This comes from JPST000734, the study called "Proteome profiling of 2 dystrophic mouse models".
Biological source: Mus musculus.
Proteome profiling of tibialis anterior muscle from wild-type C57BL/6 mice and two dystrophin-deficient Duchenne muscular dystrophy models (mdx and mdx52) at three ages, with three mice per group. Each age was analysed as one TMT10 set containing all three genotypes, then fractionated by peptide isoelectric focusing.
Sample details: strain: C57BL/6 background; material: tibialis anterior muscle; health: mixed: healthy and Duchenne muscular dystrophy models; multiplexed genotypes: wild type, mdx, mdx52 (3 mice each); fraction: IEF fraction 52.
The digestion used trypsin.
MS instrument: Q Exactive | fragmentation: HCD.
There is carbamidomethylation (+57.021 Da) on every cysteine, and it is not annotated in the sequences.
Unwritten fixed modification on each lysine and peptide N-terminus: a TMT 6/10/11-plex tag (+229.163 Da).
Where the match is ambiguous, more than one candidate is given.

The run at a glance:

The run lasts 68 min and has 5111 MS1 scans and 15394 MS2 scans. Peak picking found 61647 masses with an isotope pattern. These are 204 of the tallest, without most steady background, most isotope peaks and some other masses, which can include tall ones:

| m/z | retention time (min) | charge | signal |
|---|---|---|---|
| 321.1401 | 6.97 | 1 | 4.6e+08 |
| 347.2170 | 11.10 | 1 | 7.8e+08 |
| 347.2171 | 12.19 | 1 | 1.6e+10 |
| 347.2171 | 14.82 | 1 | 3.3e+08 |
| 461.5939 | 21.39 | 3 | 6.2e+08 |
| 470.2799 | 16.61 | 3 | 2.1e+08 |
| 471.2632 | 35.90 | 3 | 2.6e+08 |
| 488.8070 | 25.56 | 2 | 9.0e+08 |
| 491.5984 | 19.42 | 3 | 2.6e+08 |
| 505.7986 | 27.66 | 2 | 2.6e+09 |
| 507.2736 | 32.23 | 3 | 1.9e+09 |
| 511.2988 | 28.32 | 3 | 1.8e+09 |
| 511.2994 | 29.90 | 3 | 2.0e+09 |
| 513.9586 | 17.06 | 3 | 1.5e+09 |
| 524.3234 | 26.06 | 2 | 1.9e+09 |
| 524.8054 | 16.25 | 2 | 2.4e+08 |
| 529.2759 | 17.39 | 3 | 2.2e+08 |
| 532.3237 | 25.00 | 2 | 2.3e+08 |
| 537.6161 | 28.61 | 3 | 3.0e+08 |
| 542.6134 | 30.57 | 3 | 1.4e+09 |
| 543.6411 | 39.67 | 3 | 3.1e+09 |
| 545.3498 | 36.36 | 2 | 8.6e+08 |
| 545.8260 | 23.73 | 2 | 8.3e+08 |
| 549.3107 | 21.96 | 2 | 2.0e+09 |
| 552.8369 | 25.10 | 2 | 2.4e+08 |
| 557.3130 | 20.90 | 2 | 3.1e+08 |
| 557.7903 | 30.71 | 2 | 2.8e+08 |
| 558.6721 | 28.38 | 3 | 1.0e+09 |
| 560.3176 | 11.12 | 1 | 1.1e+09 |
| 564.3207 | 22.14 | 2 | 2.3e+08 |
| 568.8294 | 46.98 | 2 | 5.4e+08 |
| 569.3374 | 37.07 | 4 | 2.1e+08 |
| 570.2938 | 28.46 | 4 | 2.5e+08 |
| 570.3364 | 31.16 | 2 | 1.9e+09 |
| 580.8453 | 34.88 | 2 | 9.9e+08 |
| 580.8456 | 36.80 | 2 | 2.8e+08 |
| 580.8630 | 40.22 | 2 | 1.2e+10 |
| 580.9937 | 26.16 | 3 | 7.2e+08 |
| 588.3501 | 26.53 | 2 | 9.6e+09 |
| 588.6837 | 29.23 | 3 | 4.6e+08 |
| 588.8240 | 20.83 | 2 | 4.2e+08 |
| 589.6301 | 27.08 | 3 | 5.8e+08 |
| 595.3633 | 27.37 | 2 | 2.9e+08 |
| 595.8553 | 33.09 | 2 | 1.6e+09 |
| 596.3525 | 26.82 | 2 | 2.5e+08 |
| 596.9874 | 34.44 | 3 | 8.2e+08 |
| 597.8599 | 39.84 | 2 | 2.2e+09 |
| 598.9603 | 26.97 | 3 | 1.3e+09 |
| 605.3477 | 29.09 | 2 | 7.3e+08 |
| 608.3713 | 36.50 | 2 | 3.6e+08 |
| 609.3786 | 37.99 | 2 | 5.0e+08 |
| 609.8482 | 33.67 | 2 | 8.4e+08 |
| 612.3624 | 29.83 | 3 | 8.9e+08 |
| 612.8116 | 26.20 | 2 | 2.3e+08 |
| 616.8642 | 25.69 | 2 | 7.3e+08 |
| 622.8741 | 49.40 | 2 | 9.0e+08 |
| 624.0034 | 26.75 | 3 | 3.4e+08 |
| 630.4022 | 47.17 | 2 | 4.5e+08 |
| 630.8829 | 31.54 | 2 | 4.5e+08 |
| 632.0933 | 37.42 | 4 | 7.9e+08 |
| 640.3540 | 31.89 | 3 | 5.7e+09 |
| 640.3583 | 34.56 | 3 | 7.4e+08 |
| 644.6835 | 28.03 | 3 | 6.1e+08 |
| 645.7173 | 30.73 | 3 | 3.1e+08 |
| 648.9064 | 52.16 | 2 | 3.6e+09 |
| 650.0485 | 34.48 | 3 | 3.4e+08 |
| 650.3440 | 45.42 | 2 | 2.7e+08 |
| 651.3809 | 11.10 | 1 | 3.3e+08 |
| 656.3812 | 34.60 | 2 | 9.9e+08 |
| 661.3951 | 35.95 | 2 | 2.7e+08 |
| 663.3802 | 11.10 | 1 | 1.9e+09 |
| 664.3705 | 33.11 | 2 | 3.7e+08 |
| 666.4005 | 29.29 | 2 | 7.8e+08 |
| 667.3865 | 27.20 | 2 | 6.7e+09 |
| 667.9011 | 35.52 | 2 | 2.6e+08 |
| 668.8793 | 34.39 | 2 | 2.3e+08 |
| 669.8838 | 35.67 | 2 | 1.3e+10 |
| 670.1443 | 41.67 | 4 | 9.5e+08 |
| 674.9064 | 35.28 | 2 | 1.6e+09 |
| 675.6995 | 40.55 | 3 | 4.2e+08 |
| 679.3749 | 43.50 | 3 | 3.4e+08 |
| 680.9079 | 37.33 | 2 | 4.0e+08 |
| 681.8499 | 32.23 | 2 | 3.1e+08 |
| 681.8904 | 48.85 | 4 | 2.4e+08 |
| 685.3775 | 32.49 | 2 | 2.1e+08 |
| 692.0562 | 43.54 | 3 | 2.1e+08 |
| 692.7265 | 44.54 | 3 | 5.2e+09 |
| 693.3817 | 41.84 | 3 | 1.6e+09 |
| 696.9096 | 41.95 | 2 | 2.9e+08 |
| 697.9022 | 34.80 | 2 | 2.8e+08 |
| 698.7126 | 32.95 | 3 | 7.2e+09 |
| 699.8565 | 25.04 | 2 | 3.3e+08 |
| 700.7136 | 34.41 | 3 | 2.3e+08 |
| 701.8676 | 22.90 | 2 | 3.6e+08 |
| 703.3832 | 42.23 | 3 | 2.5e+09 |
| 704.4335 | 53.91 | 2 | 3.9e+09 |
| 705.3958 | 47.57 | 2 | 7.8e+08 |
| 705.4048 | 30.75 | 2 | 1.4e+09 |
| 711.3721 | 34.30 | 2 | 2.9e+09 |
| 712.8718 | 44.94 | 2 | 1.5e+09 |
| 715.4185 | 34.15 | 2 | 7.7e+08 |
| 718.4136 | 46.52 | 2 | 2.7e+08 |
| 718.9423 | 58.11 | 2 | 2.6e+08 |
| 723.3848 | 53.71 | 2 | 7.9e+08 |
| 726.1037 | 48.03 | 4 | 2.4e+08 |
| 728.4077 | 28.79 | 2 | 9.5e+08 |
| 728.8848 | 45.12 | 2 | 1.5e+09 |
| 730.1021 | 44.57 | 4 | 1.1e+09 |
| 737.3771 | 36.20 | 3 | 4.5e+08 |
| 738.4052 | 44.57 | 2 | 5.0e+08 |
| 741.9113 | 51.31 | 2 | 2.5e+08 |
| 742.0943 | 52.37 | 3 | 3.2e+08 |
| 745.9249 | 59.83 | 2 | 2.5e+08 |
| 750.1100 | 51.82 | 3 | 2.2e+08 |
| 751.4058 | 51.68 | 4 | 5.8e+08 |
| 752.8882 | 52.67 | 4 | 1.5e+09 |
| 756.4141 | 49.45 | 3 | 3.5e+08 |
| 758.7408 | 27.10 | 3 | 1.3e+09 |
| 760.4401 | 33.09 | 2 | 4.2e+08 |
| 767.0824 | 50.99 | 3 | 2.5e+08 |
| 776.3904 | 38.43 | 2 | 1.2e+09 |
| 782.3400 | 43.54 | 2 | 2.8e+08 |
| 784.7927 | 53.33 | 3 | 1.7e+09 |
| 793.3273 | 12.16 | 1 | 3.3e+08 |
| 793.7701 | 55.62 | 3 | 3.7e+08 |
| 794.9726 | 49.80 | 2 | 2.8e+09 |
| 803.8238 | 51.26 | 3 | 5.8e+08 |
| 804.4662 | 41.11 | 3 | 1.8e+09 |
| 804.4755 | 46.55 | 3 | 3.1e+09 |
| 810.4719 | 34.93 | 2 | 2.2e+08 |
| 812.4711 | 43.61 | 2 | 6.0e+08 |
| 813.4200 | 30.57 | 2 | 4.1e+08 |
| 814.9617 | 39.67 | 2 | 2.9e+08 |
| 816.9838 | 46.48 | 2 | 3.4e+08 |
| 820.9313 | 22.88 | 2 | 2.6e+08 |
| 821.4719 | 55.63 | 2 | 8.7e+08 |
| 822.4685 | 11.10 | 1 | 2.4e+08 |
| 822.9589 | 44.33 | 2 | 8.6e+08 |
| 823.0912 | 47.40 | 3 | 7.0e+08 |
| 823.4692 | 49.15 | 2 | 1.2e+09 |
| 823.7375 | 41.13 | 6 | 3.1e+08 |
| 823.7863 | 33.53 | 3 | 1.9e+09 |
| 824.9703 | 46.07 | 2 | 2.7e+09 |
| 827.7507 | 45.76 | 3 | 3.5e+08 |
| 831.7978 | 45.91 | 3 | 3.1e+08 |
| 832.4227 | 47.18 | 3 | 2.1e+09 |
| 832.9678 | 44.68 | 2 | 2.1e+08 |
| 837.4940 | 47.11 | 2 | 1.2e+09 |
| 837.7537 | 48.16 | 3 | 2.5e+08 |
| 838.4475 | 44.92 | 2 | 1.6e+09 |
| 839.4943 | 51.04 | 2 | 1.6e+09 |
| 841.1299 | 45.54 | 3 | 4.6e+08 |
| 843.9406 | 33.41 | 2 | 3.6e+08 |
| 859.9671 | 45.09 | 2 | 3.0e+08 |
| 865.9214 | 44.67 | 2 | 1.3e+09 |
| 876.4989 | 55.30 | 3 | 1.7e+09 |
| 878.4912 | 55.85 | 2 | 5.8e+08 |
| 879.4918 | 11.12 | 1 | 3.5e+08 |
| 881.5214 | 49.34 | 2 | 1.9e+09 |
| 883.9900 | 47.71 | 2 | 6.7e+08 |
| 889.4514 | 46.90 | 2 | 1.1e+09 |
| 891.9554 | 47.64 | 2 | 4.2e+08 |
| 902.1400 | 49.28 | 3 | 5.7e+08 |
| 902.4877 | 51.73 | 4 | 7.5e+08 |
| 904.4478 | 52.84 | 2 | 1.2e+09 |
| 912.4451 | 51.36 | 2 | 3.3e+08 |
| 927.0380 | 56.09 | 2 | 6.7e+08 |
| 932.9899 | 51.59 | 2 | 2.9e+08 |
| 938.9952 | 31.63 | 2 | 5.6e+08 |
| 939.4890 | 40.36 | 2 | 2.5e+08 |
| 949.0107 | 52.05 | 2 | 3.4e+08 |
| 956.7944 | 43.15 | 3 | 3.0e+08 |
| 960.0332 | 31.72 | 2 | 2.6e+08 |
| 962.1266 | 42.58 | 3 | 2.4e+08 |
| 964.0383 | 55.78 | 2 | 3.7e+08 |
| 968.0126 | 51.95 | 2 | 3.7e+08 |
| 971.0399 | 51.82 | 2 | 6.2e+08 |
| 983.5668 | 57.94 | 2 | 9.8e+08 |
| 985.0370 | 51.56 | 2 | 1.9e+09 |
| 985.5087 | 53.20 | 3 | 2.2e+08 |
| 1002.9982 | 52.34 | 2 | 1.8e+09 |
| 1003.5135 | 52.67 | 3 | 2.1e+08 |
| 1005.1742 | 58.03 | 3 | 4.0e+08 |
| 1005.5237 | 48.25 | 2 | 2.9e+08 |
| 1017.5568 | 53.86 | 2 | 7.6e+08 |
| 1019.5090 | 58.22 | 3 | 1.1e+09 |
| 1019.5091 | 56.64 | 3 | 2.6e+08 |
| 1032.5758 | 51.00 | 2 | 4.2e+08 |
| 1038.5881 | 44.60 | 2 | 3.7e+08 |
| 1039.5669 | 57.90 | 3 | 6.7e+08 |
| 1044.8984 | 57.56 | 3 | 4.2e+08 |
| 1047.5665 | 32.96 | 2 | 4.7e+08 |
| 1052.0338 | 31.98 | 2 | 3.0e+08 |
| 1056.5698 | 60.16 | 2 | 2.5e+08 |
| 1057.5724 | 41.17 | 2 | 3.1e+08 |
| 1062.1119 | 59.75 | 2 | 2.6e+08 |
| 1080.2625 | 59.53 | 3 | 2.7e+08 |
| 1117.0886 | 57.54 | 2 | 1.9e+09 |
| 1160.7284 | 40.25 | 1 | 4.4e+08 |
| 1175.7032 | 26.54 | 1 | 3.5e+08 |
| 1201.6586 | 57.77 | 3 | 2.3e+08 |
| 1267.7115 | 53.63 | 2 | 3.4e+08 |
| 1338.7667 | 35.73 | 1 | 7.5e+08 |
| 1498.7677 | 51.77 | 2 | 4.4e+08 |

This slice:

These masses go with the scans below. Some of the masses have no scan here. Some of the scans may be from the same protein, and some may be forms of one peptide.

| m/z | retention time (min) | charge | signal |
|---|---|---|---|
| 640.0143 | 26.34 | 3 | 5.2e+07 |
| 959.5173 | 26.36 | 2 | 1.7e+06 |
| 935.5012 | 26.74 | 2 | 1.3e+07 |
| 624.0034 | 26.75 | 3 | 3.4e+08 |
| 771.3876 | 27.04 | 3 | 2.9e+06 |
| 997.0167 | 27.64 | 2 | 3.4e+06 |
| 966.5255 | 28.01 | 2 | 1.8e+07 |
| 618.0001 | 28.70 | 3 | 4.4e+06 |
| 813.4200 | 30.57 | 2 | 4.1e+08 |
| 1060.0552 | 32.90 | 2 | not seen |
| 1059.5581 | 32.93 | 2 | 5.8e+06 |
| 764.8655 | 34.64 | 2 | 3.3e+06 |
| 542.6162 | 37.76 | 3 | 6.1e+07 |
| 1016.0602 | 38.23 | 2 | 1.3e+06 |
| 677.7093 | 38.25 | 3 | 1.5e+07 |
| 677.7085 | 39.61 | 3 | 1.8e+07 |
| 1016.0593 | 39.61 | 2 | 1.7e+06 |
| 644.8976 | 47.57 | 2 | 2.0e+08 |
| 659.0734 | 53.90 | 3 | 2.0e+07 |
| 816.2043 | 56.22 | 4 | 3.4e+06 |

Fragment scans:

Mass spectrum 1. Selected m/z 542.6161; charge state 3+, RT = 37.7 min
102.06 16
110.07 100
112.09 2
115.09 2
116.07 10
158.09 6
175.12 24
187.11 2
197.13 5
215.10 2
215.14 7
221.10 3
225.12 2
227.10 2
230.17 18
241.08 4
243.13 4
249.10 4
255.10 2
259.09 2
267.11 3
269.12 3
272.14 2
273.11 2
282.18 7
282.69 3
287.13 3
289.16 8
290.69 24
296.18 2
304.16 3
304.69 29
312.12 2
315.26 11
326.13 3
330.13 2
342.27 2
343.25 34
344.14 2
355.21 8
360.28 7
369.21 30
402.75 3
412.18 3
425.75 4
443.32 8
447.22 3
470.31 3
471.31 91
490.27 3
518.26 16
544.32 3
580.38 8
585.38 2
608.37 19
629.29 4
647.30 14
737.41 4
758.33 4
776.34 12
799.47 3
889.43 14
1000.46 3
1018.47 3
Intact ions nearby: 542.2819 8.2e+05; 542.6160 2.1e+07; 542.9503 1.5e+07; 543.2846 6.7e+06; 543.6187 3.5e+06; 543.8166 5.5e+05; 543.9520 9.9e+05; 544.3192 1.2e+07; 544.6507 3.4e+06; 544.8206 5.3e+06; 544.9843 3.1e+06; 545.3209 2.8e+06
Possible peptides:
1. IQHELEEAE[Methyl]ER [low]
2. LQHELEEAE[Methyl]ER [low]
These differ only by I and L, which have the same mass.
From: Myosin-1 (Myh1, Q5SX40) (or a close relative)
Identified fragments (first sequence):
imm E	102.06
imm H	110.07
imm R-NH3	112.09
y1-NH3	158.09
y1	175.12
internal AE[Methyl]-CO	187.11
internal AE[Methyl]	215.10
internal EL-CO	215.14
internal EL-H2O	225.12
cleaved tag	230.17
internal EE-H2O	241.08
internal EL	243.13
internal HE-H2O	249.10
internal E[Methyl]E-H2O	255.10
internal EE	259.09
internal HE	267.11
internal E[Methyl]E	273.11
y2-NH3	287.13
b3-NH3^2	296.18
y2	304.16
b3^2	304.69
internal EEA-H2O	312.12
a1	315.26
internal EAE[Methyl]-H2O	326.13
internal EEA	330.13
b1	343.25
internal EAE[Methyl]	344.14
b4^2	369.21
b5^2	425.75
a2	443.32
y3	447.22
b2	471.31
b6^2	490.27
y4	518.26
a3	580.38
b3	608.37
y5-H2O	629.29
y5	647.30
b4	737.41
y6-H2O	758.33
y6	776.34
y7	889.43
y8-H2O	1000.46
y8	1018.47

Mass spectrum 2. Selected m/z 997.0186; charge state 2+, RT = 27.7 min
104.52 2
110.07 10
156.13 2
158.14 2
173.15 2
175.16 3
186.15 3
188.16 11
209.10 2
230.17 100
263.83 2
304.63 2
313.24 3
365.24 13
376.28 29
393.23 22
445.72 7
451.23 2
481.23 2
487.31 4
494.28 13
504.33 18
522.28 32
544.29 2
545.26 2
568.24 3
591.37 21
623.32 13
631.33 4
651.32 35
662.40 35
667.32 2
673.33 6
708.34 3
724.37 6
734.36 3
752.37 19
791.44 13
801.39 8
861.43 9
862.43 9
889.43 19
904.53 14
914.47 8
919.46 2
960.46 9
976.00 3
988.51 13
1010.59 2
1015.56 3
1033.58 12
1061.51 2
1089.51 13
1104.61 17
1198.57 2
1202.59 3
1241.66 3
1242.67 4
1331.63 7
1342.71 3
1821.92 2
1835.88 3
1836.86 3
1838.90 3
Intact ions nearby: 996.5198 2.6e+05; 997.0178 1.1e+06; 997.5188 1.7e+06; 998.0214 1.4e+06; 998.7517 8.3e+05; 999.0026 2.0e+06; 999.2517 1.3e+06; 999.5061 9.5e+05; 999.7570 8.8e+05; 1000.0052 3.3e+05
Possible peptides:
1. YEETHAELEASQK [high]
From: Myosin-1 (Myh1, Q5SX40) (or a close relative)
Identified fragments:
imm H	110.07
internal HA	209.10
cleaved tag	230.17
a1	365.24
y1	376.28
b1	393.23
internal HAEL	451.23
y2-NH3	487.31
a2	494.28
y2	504.33
b2	522.28
y8-NH3^2	544.29
b7^2	545.26
y3	591.37
a3	623.32
b3	651.32
y4	662.40
a4	724.37
b4-H2O	734.36
b4	752.37
y5	791.44
a5	861.43
a5 iso1	862.43
b5	889.43
y6	904.53
b6	960.46
precursor-NH3^2	988.51
y7-H2O	1015.56
y7	1033.58
a7	1061.51
b7	1089.51
y8	1104.61
b8	1202.59
y9	1241.66
y9 iso1	1242.67
b9	1331.63
y10	1342.71

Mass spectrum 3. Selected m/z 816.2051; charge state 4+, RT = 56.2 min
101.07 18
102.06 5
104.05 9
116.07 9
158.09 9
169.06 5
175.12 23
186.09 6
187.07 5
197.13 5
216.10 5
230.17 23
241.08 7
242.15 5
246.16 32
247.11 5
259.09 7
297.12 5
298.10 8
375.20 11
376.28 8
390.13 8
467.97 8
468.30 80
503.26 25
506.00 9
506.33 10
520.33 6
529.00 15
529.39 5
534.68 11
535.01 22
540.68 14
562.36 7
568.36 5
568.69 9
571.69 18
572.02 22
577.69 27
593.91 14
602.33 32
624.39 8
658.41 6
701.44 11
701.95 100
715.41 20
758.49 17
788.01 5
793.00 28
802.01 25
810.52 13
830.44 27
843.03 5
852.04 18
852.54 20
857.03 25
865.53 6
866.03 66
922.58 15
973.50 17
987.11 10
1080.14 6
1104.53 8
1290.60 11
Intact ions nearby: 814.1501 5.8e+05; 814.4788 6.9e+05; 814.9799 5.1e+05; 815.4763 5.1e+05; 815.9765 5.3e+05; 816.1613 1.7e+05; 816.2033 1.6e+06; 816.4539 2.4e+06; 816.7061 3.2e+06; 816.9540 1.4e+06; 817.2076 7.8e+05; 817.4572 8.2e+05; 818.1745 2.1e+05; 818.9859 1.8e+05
Possible peptides:
1. KKLETDISQIQGEME[Methyl]DIVQEAR [fairly high]
From: Myosin-1 (Myh1, Q5SX40) (or a close relative)
Identified fragments:
imm Q	101.07
imm E	102.06
imm M	104.05
y1-NH3	158.09
internal GE-H2O	169.06
y1	175.12
internal QG	186.09
internal GE	187.07
internal SQ	216.10
cleaved tag	230.17
internal E[Methyl]D-H2O	241.08
internal QI	242.15
y2	246.16
internal E[Methyl]D	259.09
y3	375.20
internal ME[Methyl]D	390.13
b6^3	468.30
y4	503.26
b7^3	506.00
b7^3 iso1	506.33
b3^2	529.39
b8^3	535.01
b9^3	577.69
b4^2	593.91
y5	602.33
internal KLET	701.44
b6^2	701.95
y6	715.41
b7^2	758.49
b8-H2O^2	793.00
b8^2	802.01
y7	830.44
b9-H2O^2	857.03
b9^2	866.03
b10^2	922.58
y8	973.50
y9	1104.53
y11	1290.60

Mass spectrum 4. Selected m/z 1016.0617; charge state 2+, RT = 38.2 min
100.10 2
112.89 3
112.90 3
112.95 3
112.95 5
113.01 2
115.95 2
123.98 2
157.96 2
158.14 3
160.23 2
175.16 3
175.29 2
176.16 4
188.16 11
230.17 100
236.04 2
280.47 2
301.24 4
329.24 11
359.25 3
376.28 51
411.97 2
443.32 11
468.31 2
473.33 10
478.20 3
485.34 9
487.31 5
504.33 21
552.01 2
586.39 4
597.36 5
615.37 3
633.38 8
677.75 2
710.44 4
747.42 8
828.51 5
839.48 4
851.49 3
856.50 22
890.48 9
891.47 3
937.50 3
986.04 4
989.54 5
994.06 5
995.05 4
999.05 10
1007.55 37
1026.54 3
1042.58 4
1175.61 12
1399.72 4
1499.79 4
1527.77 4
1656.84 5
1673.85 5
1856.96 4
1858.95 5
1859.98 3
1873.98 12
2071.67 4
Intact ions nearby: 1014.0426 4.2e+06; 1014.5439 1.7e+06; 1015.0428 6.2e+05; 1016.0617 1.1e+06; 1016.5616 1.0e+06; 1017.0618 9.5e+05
Possible peptides:
1. VRELEGEVE[Methyl]NEQK [fairly high]
From: Myosin-1 (Myh1, Q5SX40) (or a close relative)
Identified fragments:
cleaved tag	230.17
a1	301.24
b1	329.24
y1-NH3	359.25
y1	376.28
b2-NH3	468.31
b2	485.34
y2-NH3	487.31
y2	504.33
a3	586.39
b3-NH3	597.36
y3-H2O	615.37
y3	633.38
b4-NH3	710.44
y4	747.42
a5	828.51
b5-NH3	839.48
b5	856.50
y5	890.48
y6	989.54
precursor-NH3^2	1007.55
b7	1042.58
y8	1175.61
y10-H2O	1399.72
a11	1499.79
b11	1527.77

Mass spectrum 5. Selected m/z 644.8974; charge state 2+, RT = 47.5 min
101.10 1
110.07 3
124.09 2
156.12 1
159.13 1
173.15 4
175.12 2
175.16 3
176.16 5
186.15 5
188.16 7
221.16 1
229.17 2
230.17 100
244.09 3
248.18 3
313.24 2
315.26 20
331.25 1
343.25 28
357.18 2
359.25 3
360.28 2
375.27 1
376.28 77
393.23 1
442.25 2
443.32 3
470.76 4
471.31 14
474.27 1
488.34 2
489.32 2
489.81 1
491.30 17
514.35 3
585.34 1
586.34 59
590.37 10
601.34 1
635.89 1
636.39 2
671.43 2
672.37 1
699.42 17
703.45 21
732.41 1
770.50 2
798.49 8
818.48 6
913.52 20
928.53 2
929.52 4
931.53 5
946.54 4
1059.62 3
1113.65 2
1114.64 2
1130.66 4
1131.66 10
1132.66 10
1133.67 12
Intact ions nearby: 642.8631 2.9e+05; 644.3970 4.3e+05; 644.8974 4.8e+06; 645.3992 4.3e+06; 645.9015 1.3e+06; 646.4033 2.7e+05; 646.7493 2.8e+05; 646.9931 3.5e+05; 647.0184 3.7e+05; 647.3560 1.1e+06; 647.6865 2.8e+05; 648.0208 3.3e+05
Possible peptides:
1. LQDLVDK [high]
From: Myosin-1 (Myh1, Q5SX40) (or a close relative)
Identified fragments:
cleaved tag	230.17
internal QD	244.09
a1	315.26
b1	343.25
internal QDL	357.18
y1-NH3	359.25
y1	376.28
a2	443.32
b2	471.31
y2-NH3	474.27
y2	491.30
b3	586.34
y3	590.37
precursor-H2O^2	635.89
precursor-NH3^2	636.39
a4	671.43
b4	699.42
y4	703.45
a5	770.50
b5	798.49
y5	818.48
b6	913.52
y6-H2O	928.53
y6-NH3	929.52
y6	946.54

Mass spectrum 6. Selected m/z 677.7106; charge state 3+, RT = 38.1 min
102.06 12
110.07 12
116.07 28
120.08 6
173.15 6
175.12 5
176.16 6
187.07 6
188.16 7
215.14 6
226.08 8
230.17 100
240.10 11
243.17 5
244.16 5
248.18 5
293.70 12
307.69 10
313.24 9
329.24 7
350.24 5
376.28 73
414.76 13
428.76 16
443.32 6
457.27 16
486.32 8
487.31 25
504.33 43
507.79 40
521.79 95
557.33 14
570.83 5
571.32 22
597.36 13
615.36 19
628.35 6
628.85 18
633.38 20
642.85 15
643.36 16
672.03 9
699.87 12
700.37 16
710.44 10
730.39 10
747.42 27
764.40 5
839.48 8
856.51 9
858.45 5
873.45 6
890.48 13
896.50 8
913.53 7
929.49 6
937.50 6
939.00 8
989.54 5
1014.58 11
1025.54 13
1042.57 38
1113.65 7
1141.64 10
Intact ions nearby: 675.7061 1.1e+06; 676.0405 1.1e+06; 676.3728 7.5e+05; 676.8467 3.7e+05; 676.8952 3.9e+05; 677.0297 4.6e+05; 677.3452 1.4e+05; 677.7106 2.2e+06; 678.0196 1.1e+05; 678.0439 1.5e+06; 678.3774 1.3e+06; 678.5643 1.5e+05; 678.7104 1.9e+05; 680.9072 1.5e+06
Same neutral mass as scan 4, at another charge and at about the same time. Recurring here: that scan's b5, b7, y1, y2, y3, y4, y5 and y6.
Possible peptides:
1. VRELEGEVE[Methyl]NEQK [fairly high]
From: Myosin-1 (Myh1, Q5SX40) (or a close relative)
Identified fragments:
imm E	102.06
internal EG	187.07
cleaved tag	230.17
b2^2	243.17
y2-NH3^2	244.16
b3^2	307.69
b1	329.24
y1	376.28
b5^2	428.76
b6^2	457.27
y2-H2O	486.32
y2-NH3	487.31
y2	504.33
b7^2	521.79
b8^2	571.32
b3-NH3	597.36
y3-H2O	615.36
y3	633.38
b9^2	642.85
b9^2 iso1	643.36
precursor-NH3^3	672.03
b10^2	699.87
y10-H2O^2	700.37
b4-NH3	710.44
y4-NH3	730.39
y4	747.42
b11^2	764.40
b5-NH3	839.48
b5	856.51
y5-NH3	873.45
y5	890.48
b6-NH3	896.50
b6	913.53
y6	989.54
a7	1014.58
b7-NH3	1025.54
b7	1042.57
a8	1113.65
b8	1141.64

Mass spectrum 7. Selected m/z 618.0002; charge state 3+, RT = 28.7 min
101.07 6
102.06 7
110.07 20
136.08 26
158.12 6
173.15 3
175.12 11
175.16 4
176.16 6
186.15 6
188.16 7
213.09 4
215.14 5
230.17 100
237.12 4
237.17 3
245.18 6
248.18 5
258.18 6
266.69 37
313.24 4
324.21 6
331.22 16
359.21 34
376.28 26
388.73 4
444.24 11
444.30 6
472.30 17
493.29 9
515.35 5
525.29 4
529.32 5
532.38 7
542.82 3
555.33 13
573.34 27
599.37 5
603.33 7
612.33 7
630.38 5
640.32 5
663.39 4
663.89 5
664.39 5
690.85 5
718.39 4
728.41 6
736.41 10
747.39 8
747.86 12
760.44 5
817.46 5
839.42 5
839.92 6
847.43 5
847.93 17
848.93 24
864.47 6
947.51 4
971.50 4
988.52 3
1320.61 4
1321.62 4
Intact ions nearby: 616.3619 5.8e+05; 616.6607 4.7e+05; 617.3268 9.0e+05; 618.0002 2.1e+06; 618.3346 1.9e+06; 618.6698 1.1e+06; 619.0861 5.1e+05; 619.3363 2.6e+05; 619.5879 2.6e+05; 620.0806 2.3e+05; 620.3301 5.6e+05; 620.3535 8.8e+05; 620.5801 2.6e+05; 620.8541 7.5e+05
Possible peptides:
1. ELTYQTE[Dehydrated]EDRK [medium]
2. ELTYQT[Dehydrated]EEDRK [very low]
3. ELTYQTEE[Dehydrated]DRK [very low]
These differ only in where the modification sits.
From: Myosin-1 (Myh1, Q5SX40) (or a close relative)
Identified fragments (first sequence):
imm Q	101.07
imm E	102.06
imm Y	136.08
internal TE[Dehydrated]	213.09
internal LT	215.14
cleaved tag	230.17
y2-NH3^2	258.18
y2^2	266.69
y3^2	324.21
a1	331.22
b1	359.21
y1	376.28
y4^2	388.73
y5^2	444.24
a2	444.30
b2	472.30
y2-NH3	515.35
y2	532.38
b3-H2O	555.33
b3	573.34
precursor-NH3^3	612.33
y3-NH3	630.38
y8^2	640.32
y9^2	690.85
b4-H2O	718.39
b4	736.41
y10^2	747.39
b5	864.47
b6-H2O	947.51
y6-NH3	971.50
y6	988.52
b9	1320.61
b9 iso1	1321.62

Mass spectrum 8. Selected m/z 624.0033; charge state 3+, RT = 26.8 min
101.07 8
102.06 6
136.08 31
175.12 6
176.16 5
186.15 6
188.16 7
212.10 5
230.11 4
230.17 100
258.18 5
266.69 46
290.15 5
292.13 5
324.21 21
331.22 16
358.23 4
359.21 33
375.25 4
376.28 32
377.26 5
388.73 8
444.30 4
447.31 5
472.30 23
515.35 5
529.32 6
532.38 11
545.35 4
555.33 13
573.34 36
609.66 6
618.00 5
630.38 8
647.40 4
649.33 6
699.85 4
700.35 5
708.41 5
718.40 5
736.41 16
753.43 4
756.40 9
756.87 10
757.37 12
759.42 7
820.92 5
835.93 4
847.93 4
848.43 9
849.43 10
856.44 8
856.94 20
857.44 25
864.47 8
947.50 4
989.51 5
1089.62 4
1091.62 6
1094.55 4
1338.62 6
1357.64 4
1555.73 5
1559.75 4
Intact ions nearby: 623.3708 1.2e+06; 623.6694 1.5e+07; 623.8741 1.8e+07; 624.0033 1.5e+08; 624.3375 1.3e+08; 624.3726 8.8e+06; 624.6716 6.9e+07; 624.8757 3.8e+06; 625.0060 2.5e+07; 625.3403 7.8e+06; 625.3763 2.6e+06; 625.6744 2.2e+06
Possible peptides:
1. ELTYQTEEDRK [high]
From: Myosin-1 (Myh1, Q5SX40) (or a close relative)
Identified fragments:
imm Q	101.07
imm E	102.06
imm Y	136.08
internal QT-H2O	212.10
internal QT	230.11
cleaved tag	230.17
y2-NH3^2	258.18
y2^2	266.69
internal YQ	292.13
y3^2	324.21
a1	331.22
b1	359.21
y1	376.28
y4^2	388.73
a2	444.30
b2	472.30
y2-NH3	515.35
y2	532.38
a3	545.35
b3-H2O	555.33
b3	573.34
precursor-H2O^3	618.00
y3-NH3	630.38
y8^2	649.33
y9^2	699.85
y9^2 iso1	700.35
a4	708.41
b4-H2O	718.40
b4	736.41
y10^2	756.40
y4-NH3	759.42
b5	864.47
b6-H2O	947.50
y6-NH3	989.51
b7	1094.55
b9	1338.62

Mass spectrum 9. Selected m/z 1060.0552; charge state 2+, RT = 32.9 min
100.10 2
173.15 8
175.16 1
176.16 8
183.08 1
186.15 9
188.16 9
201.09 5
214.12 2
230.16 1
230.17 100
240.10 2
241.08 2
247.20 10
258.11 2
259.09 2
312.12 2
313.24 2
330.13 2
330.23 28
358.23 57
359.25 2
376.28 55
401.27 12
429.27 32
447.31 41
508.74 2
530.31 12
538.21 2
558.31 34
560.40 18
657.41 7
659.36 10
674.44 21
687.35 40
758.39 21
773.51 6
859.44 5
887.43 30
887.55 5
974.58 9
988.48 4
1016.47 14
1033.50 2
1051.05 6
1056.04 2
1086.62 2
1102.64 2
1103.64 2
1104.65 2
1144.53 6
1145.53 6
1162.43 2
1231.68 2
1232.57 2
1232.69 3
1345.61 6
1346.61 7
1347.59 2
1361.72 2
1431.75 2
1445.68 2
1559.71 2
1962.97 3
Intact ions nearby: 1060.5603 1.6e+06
Possible peptides:
1. QAEEAEEQSNVNLAK isolated at M+1 [fairly high]
From: Myosin-1 (Myh1, Q5SX40) (or a close relative)
Identified fragments:
internal AE-H2O	183.08
internal AE	201.09
internal NV	214.12
cleaved tag	230.17
internal EQ-H2O	240.10
internal EE-H2O	241.08
internal EQ	258.11
internal EE	259.09
internal AEE-H2O	312.12
internal AEE	330.13
a1	330.23
b1	358.23
y1-NH3	359.25
y1	376.28
a2	401.27
b2	429.27
y2	447.31
a3	530.31
b3	558.31
y3	560.40
y4-NH3	657.41
a4	659.36
y4	674.44
b4	687.35
b5	758.39
y5	773.51
a6	859.44
b6	887.43
y6	887.55
y7	974.58
a7	988.48
b7	1016.47
precursor-NH3^2	1051.05
y8	1102.64
y8 iso1	1103.64
y8 iso2	1104.65
b8	1144.53
b8 iso1	1145.53
y9	1231.68
y9 iso1	1232.69
b10	1345.61
b10 iso1	1346.61

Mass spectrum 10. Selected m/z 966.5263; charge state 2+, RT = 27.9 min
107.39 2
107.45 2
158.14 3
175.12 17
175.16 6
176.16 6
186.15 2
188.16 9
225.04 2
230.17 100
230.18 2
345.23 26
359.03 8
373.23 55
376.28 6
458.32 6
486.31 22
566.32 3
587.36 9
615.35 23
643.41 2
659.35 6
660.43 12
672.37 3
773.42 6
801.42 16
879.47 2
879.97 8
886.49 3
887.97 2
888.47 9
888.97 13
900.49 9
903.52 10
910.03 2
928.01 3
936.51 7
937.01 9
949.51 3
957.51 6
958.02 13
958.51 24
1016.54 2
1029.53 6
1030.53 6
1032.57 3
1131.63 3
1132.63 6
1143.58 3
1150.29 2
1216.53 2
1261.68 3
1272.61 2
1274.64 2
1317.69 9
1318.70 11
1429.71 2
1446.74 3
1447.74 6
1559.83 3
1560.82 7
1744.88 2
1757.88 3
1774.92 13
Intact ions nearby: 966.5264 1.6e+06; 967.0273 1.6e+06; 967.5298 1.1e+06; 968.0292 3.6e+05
Possible peptides:
1. E[Methyl]LEGEVENEQKR [fairly high]
From: Myosin-1 (Myh1, Q5SX40) (or a close relative)
Identified fragments:
y1	175.12
cleaved tag	230.17
a1	345.23
b1	373.23
a2	458.32
b2	486.31
y7^2	566.32
a3	587.36
b3	615.35
y3-NH3	643.41
y9^2	659.35
y3	660.43
b4	672.37
a5	773.42
b5	801.42
b11^2	879.47
y5-NH3	886.49
b6	900.49
y5	903.52
precursor-H2O^2	957.51
precursor-NH3^2	958.02
precursor-NH3^2 iso1	958.51
b7	1029.53
b7 iso1	1030.53
y6	1032.57
y7	1131.63
b9	1272.61
y9	1317.69
y9 iso1	1318.70
y10-NH3	1429.71
y10	1446.74
y11	1559.83

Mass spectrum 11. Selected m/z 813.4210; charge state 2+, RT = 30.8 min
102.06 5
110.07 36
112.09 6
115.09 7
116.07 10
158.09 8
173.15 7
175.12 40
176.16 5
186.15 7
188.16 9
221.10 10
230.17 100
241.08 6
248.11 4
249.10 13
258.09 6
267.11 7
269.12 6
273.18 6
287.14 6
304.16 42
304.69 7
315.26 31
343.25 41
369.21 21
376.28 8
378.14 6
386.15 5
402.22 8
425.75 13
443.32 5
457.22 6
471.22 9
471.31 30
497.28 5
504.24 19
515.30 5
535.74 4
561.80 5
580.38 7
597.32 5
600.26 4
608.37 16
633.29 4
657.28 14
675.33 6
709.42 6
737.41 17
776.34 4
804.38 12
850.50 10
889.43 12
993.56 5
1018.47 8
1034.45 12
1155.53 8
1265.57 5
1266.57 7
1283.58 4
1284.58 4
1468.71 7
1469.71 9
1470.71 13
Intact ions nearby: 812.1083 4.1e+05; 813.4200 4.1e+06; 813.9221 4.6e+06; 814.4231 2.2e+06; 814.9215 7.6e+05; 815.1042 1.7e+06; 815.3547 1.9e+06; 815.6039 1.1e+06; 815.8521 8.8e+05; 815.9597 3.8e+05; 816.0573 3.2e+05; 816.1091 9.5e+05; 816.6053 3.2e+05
Possible peptides:
1. IQHELE[Methyl]EAEER [low]
2. LQHELE[Methyl]EAEER [low]
These differ only by I and L, which have the same mass.
From: Myosin-1 (Myh1, Q5SX40) (or a close relative)
Identified fragments (first sequence):
imm E	102.06
imm H	110.07
imm R-NH3	112.09
y1-NH3	158.09
y1	175.12
cleaved tag	230.17
internal HE-H2O	249.10
internal HE	267.11
y2-NH3	287.14
y2	304.16
a1	315.26
b1	343.25
b5^2	425.75
a2	443.32
b2	471.31
b6^2	497.28
y4	504.24
b7^2	561.80
a3	580.38
b8^2	597.32
b3	608.37
y5	633.29
a4	709.42
b4	737.41
y6	776.34
b5	850.50
y7	889.43
b6	993.56
y8	1018.47
y9	1155.53
y10-H2O	1265.57
y10-NH3	1266.57
y10	1283.58
y10 iso1	1284.58

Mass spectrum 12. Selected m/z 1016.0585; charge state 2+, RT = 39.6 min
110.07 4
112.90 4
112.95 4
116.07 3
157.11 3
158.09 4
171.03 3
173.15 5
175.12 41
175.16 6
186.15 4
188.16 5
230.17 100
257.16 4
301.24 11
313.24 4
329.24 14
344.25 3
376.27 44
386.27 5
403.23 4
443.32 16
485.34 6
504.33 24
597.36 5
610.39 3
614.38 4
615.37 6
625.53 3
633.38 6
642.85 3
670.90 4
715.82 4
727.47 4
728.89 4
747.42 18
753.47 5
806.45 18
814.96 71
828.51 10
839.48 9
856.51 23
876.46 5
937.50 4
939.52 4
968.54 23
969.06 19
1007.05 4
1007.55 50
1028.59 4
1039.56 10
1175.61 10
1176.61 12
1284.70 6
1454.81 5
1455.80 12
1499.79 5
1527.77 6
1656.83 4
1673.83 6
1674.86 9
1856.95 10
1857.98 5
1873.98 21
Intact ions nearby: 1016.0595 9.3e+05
Same precursor as scan 4. A modification may sit on another residue here, which would move the fragments between the two sites. Shared peaks include scan 4's b2, b5, b11, y1, y2, y3, y4 and y8.
Possible peptides:
1. VRELEGE[Methyl]VENEQK [fairly high]
From: Myosin-1 (Myh1, Q5SX40) (or a close relative)
Identified fragments:
cleaved tag	230.17
a1	301.24
b1	329.24
y1	376.27
b2	485.34
y2	504.33
b3-NH3	597.36
b3	614.38
y3-H2O	615.37
y3	633.38
b9^2	642.85
b4	727.47
y4	747.42
a5	828.51
b5-NH3	839.48
b5	856.51
y5	876.46
precursor-H2O^2	1007.05
precursor-NH3^2	1007.55
b7-NH3	1039.56
y8	1175.61
y8 iso1	1176.61
b9	1284.70
a11	1499.79
b11	1527.77

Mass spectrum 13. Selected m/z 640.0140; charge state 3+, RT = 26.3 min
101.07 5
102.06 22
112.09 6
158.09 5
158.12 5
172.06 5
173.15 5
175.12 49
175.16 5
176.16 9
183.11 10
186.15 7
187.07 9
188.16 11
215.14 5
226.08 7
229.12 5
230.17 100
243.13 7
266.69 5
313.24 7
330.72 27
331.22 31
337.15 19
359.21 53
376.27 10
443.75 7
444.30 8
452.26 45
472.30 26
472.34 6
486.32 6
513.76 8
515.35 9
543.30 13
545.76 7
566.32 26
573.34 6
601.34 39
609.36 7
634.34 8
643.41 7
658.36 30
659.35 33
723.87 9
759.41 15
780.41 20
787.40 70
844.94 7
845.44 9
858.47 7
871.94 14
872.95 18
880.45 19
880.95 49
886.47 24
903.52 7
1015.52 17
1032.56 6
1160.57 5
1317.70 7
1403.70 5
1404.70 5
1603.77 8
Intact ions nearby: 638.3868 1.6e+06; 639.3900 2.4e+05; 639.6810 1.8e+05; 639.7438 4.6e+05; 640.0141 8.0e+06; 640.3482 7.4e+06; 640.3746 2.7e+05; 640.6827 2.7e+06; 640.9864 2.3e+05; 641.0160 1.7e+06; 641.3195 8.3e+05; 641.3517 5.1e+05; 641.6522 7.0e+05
Against scan 10, the neutral mass is about 14.02 Da lighter. Shared peaks include scan 10's y1, y5, y6, y7^2, y9 and y9^2. Moved by the same mass: scan 10's b1 to 359.21, b2 to 472.30, b3 to 601.34, b4 to 658.36, b5 to 787.40.
Possible peptides:
1. ELEGEVENEQKR [high]
From: Myosin-1 (Myh1, Q5SX40) (or a close relative)
Identified fragments:
imm Q	101.07
imm E	102.06
imm R-NH3	112.09
y1-NH3	158.09
y1	175.12
internal EG	187.07
internal LE-CO	215.14
internal EV	229.12
cleaved tag	230.17
internal LE	243.13
y2^2	266.69
y3^2	330.72
a1	331.22
b1	359.21
y5-NH3^2	443.75
a2	444.30
y5^2	452.26
b2	472.30
internal QK	486.32
y2-NH3	515.35
y7^2	566.32
a3	573.34
b3	601.34
precursor-NH3^3	634.34
y3-NH3	643.41
b4	658.36
y9^2	659.35
y10^2	723.87
a5	759.41
y11^2	780.41
b5	787.40
b6	886.47
y5	903.52
b7	1015.52
y6	1032.56
y9	1317.70

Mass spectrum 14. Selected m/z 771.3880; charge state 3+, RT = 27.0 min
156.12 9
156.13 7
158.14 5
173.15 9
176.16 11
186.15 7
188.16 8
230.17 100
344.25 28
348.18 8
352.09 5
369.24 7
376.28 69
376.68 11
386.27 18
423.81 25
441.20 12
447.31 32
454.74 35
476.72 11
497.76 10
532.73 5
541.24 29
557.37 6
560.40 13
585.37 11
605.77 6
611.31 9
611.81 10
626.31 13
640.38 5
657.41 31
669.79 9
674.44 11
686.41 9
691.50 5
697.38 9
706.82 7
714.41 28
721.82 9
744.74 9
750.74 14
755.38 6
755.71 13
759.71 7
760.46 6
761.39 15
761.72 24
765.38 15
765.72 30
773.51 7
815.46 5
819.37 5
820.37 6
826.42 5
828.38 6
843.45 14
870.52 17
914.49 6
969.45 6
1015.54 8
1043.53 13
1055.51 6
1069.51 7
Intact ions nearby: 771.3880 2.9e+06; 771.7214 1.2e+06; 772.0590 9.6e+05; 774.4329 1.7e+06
Possible peptides:
1. RQAEEAEEQSNVNLAK with a calcium ion in place of two protons (+37.947 Da); the site is not settled [fairly high]
From: Myosin-1 (Myh1, Q5SX40) (or a close relative)
Identified fragments:
cleaved tag	230.17
y1	376.28
b1	386.27
y2	447.31
a3	557.37
y3	560.40
b3	585.37
b8^2	605.77
y9-H2O^2	626.31
y4-NH3	657.41
b9^2	669.79
y4	674.44
a4	686.41
b4-NH3	697.38
b4	714.41
precursor-H2O^3	765.38
precursor-NH3^3	765.72
y5	773.51
a5	815.46
b5-NH3	826.42
b5	843.45
y6-NH3	870.52
b6	914.49
a7	1015.54
b7	1043.53

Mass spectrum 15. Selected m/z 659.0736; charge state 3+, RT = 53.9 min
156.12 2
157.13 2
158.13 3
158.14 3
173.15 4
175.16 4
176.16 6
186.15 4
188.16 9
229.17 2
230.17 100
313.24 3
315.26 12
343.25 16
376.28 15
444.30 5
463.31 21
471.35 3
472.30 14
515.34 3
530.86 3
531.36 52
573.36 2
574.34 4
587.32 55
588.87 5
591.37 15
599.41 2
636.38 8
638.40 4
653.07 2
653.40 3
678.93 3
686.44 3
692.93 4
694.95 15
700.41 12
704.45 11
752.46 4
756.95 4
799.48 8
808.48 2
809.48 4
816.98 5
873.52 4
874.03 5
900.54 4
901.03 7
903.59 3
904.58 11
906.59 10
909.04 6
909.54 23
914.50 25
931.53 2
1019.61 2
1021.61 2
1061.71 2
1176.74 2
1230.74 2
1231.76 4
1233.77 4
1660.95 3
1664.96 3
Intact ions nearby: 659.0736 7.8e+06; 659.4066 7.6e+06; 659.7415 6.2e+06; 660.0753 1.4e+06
Possible peptides:
1. LQ[Deamidated]DLVDKLQSK [high]
From: Myosin-1 (Myh1, Q5SX40)
Identified fragments:
cleaved tag	230.17
a1	315.26
b1	343.25
y1	376.28
a2	444.30
y2	463.31
internal KL	471.35
b2	472.30
y5^2	531.36
y3-H2O	573.36
y3-NH3	574.34
b3	587.32
y6^2	588.87
y3	591.37
internal KLQ	599.41
b7^2	636.38
y7^2	638.40
precursor-H2O^3	653.07
precursor-NH3^3	653.40
y4-H2O	686.44
b8^2	692.93
y8^2	694.95
b4	700.41
y4	704.45
y9^2	752.46
b9^2	756.95
b5	799.48
y10-NH3^2	808.48
y10^2	816.98
b6	914.50
y5	1061.71
y6	1176.74

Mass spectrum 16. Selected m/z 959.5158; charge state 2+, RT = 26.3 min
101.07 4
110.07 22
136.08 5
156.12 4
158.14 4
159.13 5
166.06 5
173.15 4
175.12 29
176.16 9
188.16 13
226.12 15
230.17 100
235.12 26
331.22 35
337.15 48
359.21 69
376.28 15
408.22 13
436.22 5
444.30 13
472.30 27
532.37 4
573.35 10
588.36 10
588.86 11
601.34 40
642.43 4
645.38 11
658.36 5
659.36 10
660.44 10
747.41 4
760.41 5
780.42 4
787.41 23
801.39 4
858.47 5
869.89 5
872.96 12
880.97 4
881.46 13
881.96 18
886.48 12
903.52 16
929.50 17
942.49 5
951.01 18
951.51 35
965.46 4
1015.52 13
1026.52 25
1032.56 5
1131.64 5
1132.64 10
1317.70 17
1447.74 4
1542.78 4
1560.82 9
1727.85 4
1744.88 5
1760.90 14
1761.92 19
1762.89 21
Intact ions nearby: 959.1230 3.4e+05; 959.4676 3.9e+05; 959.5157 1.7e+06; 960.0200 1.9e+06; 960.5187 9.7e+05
Same neutral mass as scan 13, in a different charge state and at about the same time. Recurring here: that scan's b5, b7, y1, y5, y6, y9, y9^2 and y11^2.
Possible peptides:
1. ELEGEVENEQKR [high]
From: Myosin-1 (Myh1, Q5SX40) (or a close relative)
Identified fragments:
imm Q	101.07
y1	175.12
cleaved tag	230.17
a1	331.22
b1	359.21
a2	444.30
b2	472.30
y2	532.37
a3	573.35
b3	601.34
y3-H2O	642.43
b4	658.36
y9^2	659.36
y3	660.44
y11^2	780.42
b5	787.41
y5	903.52
precursor-NH3^2	951.01
precursor-NH3^2 iso1	951.51
b7	1015.52
y6	1032.56
y7	1131.64
y9	1317.70

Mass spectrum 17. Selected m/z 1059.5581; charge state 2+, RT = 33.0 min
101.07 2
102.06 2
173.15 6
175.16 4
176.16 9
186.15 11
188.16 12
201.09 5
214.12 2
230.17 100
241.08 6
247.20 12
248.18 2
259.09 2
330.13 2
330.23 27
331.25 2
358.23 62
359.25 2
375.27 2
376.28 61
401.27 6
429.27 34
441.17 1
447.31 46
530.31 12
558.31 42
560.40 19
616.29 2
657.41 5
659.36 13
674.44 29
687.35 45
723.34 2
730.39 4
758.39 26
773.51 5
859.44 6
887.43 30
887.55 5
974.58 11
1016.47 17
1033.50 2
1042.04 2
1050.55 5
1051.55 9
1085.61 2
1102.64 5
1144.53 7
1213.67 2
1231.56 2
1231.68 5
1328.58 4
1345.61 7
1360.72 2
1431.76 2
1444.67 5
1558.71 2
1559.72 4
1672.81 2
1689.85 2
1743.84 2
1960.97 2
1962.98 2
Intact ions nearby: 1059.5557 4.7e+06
Compared with scan 14, the neutral mass is about 194.04 Da lighter. Recurring here: that scan's y1, y2, y3, y4 and y5.
Possible peptides:
1. QAEEAEEQSNVNLAK [high]
From: Myosin-1 (Myh1, Q5SX40) (or a close relative)
Identified fragments:
imm Q	101.07
imm E	102.06
internal AE	201.09
internal NV	214.12
cleaved tag	230.17
internal EE-H2O	241.08
internal EE	259.09
internal AEE	330.13
a1	330.23
b1	358.23
y1-NH3	359.25
y1	376.28
a2	401.27
b2	429.27
y2	447.31
a3	530.31
b3	558.31
y3	560.40
y4-NH3	657.41
a4	659.36
y4	674.44
b4	687.35
a5	730.39
b5	758.39
y5	773.51
a6	859.44
b6	887.43
y6	887.55
y7	974.58
b7	1016.47
precursor-H2O^2	1050.55
y8-NH3	1085.61
y8	1102.64
b8	1144.53
y9-H2O	1213.67
b9	1231.56
y9	1231.68
b10-NH3	1328.58
b10	1345.61
y10	1360.72
y11	1431.76
b11	1444.67
b12	1558.71
b12 iso1	1559.72
y13	1689.85
y14-NH3	1743.84

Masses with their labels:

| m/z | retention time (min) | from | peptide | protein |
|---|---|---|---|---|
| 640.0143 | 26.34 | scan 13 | ELEGEVENEQKR | Myh1 (or a close relative) |
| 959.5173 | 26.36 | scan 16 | ELEGEVENEQKR | Myh1 (or a close relative) |
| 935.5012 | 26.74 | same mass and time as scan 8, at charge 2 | ELTYQTEEDRK | Myh1 (or a close relative) |
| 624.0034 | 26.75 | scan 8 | ELTYQTEEDRK | Myh1 (or a close relative) |
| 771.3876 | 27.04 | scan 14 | RQAEEAEEQSNVNLAK + a calcium ion in place of two protons (+37.947 Da) (site open) | Myh1 (or a close relative) |
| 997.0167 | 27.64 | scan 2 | YEETHAELEASQK | Myh1 (or a close relative) |
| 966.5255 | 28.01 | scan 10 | E[Methyl]LEGEVENEQKR | Myh1 (or a close relative) |
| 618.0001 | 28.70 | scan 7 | ELTYQTE[Dehydrated]EDRK (site uncertain) | Myh1 (or a close relative) |
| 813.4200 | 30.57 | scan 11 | IQHELE[Methyl]EAEER (I or L uncertain) | Myh1 (or a close relative) |
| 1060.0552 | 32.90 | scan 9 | QAEEAEEQSNVNLAK isolated at M+1 | Myh1 (or a close relative) |
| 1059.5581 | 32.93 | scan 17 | QAEEAEEQSNVNLAK | Myh1 (or a close relative) |
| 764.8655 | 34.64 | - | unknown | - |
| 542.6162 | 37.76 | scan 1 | IQHELEEAE[Methyl]ER (I or L uncertain) | Myh1 (or a close relative) |
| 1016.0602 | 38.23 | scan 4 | VRELEGEVE[Methyl]NEQK | Myh1 (or a close relative) |
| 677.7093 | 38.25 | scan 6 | VRELEGEVE[Methyl]NEQK | Myh1 (or a close relative) |
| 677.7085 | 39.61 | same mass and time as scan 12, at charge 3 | VRELEGE[Methyl]VENEQK | Myh1 (or a close relative) |
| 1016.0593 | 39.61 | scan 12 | VRELEGE[Methyl]VENEQK | Myh1 (or a close relative) |
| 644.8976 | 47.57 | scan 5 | LQDLVDK | Myh1 (or a close relative) |
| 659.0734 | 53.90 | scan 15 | LQ[Deamidated]DLVDKLQSK | Myh1 |
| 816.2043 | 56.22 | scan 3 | KKLETDISQIQGEME[Methyl]DIVQEAR | Myh1 (or a close relative) |

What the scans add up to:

- Scans 1, 2, 3, 4, 5, 6, 7, 8, 9, 10, 11, 12, 13, 14, 15, 16 and 17: 10 peptides of Myosin-1 (Myh1, Q5SX40). These scans cover residues 1467-1479, 1735-1756, 1826-1839, 1856-1866, 1871-1881, 1887-1902 and 1906-1916 of its 1942 residues. 9 of the peptides could also come from a close relative.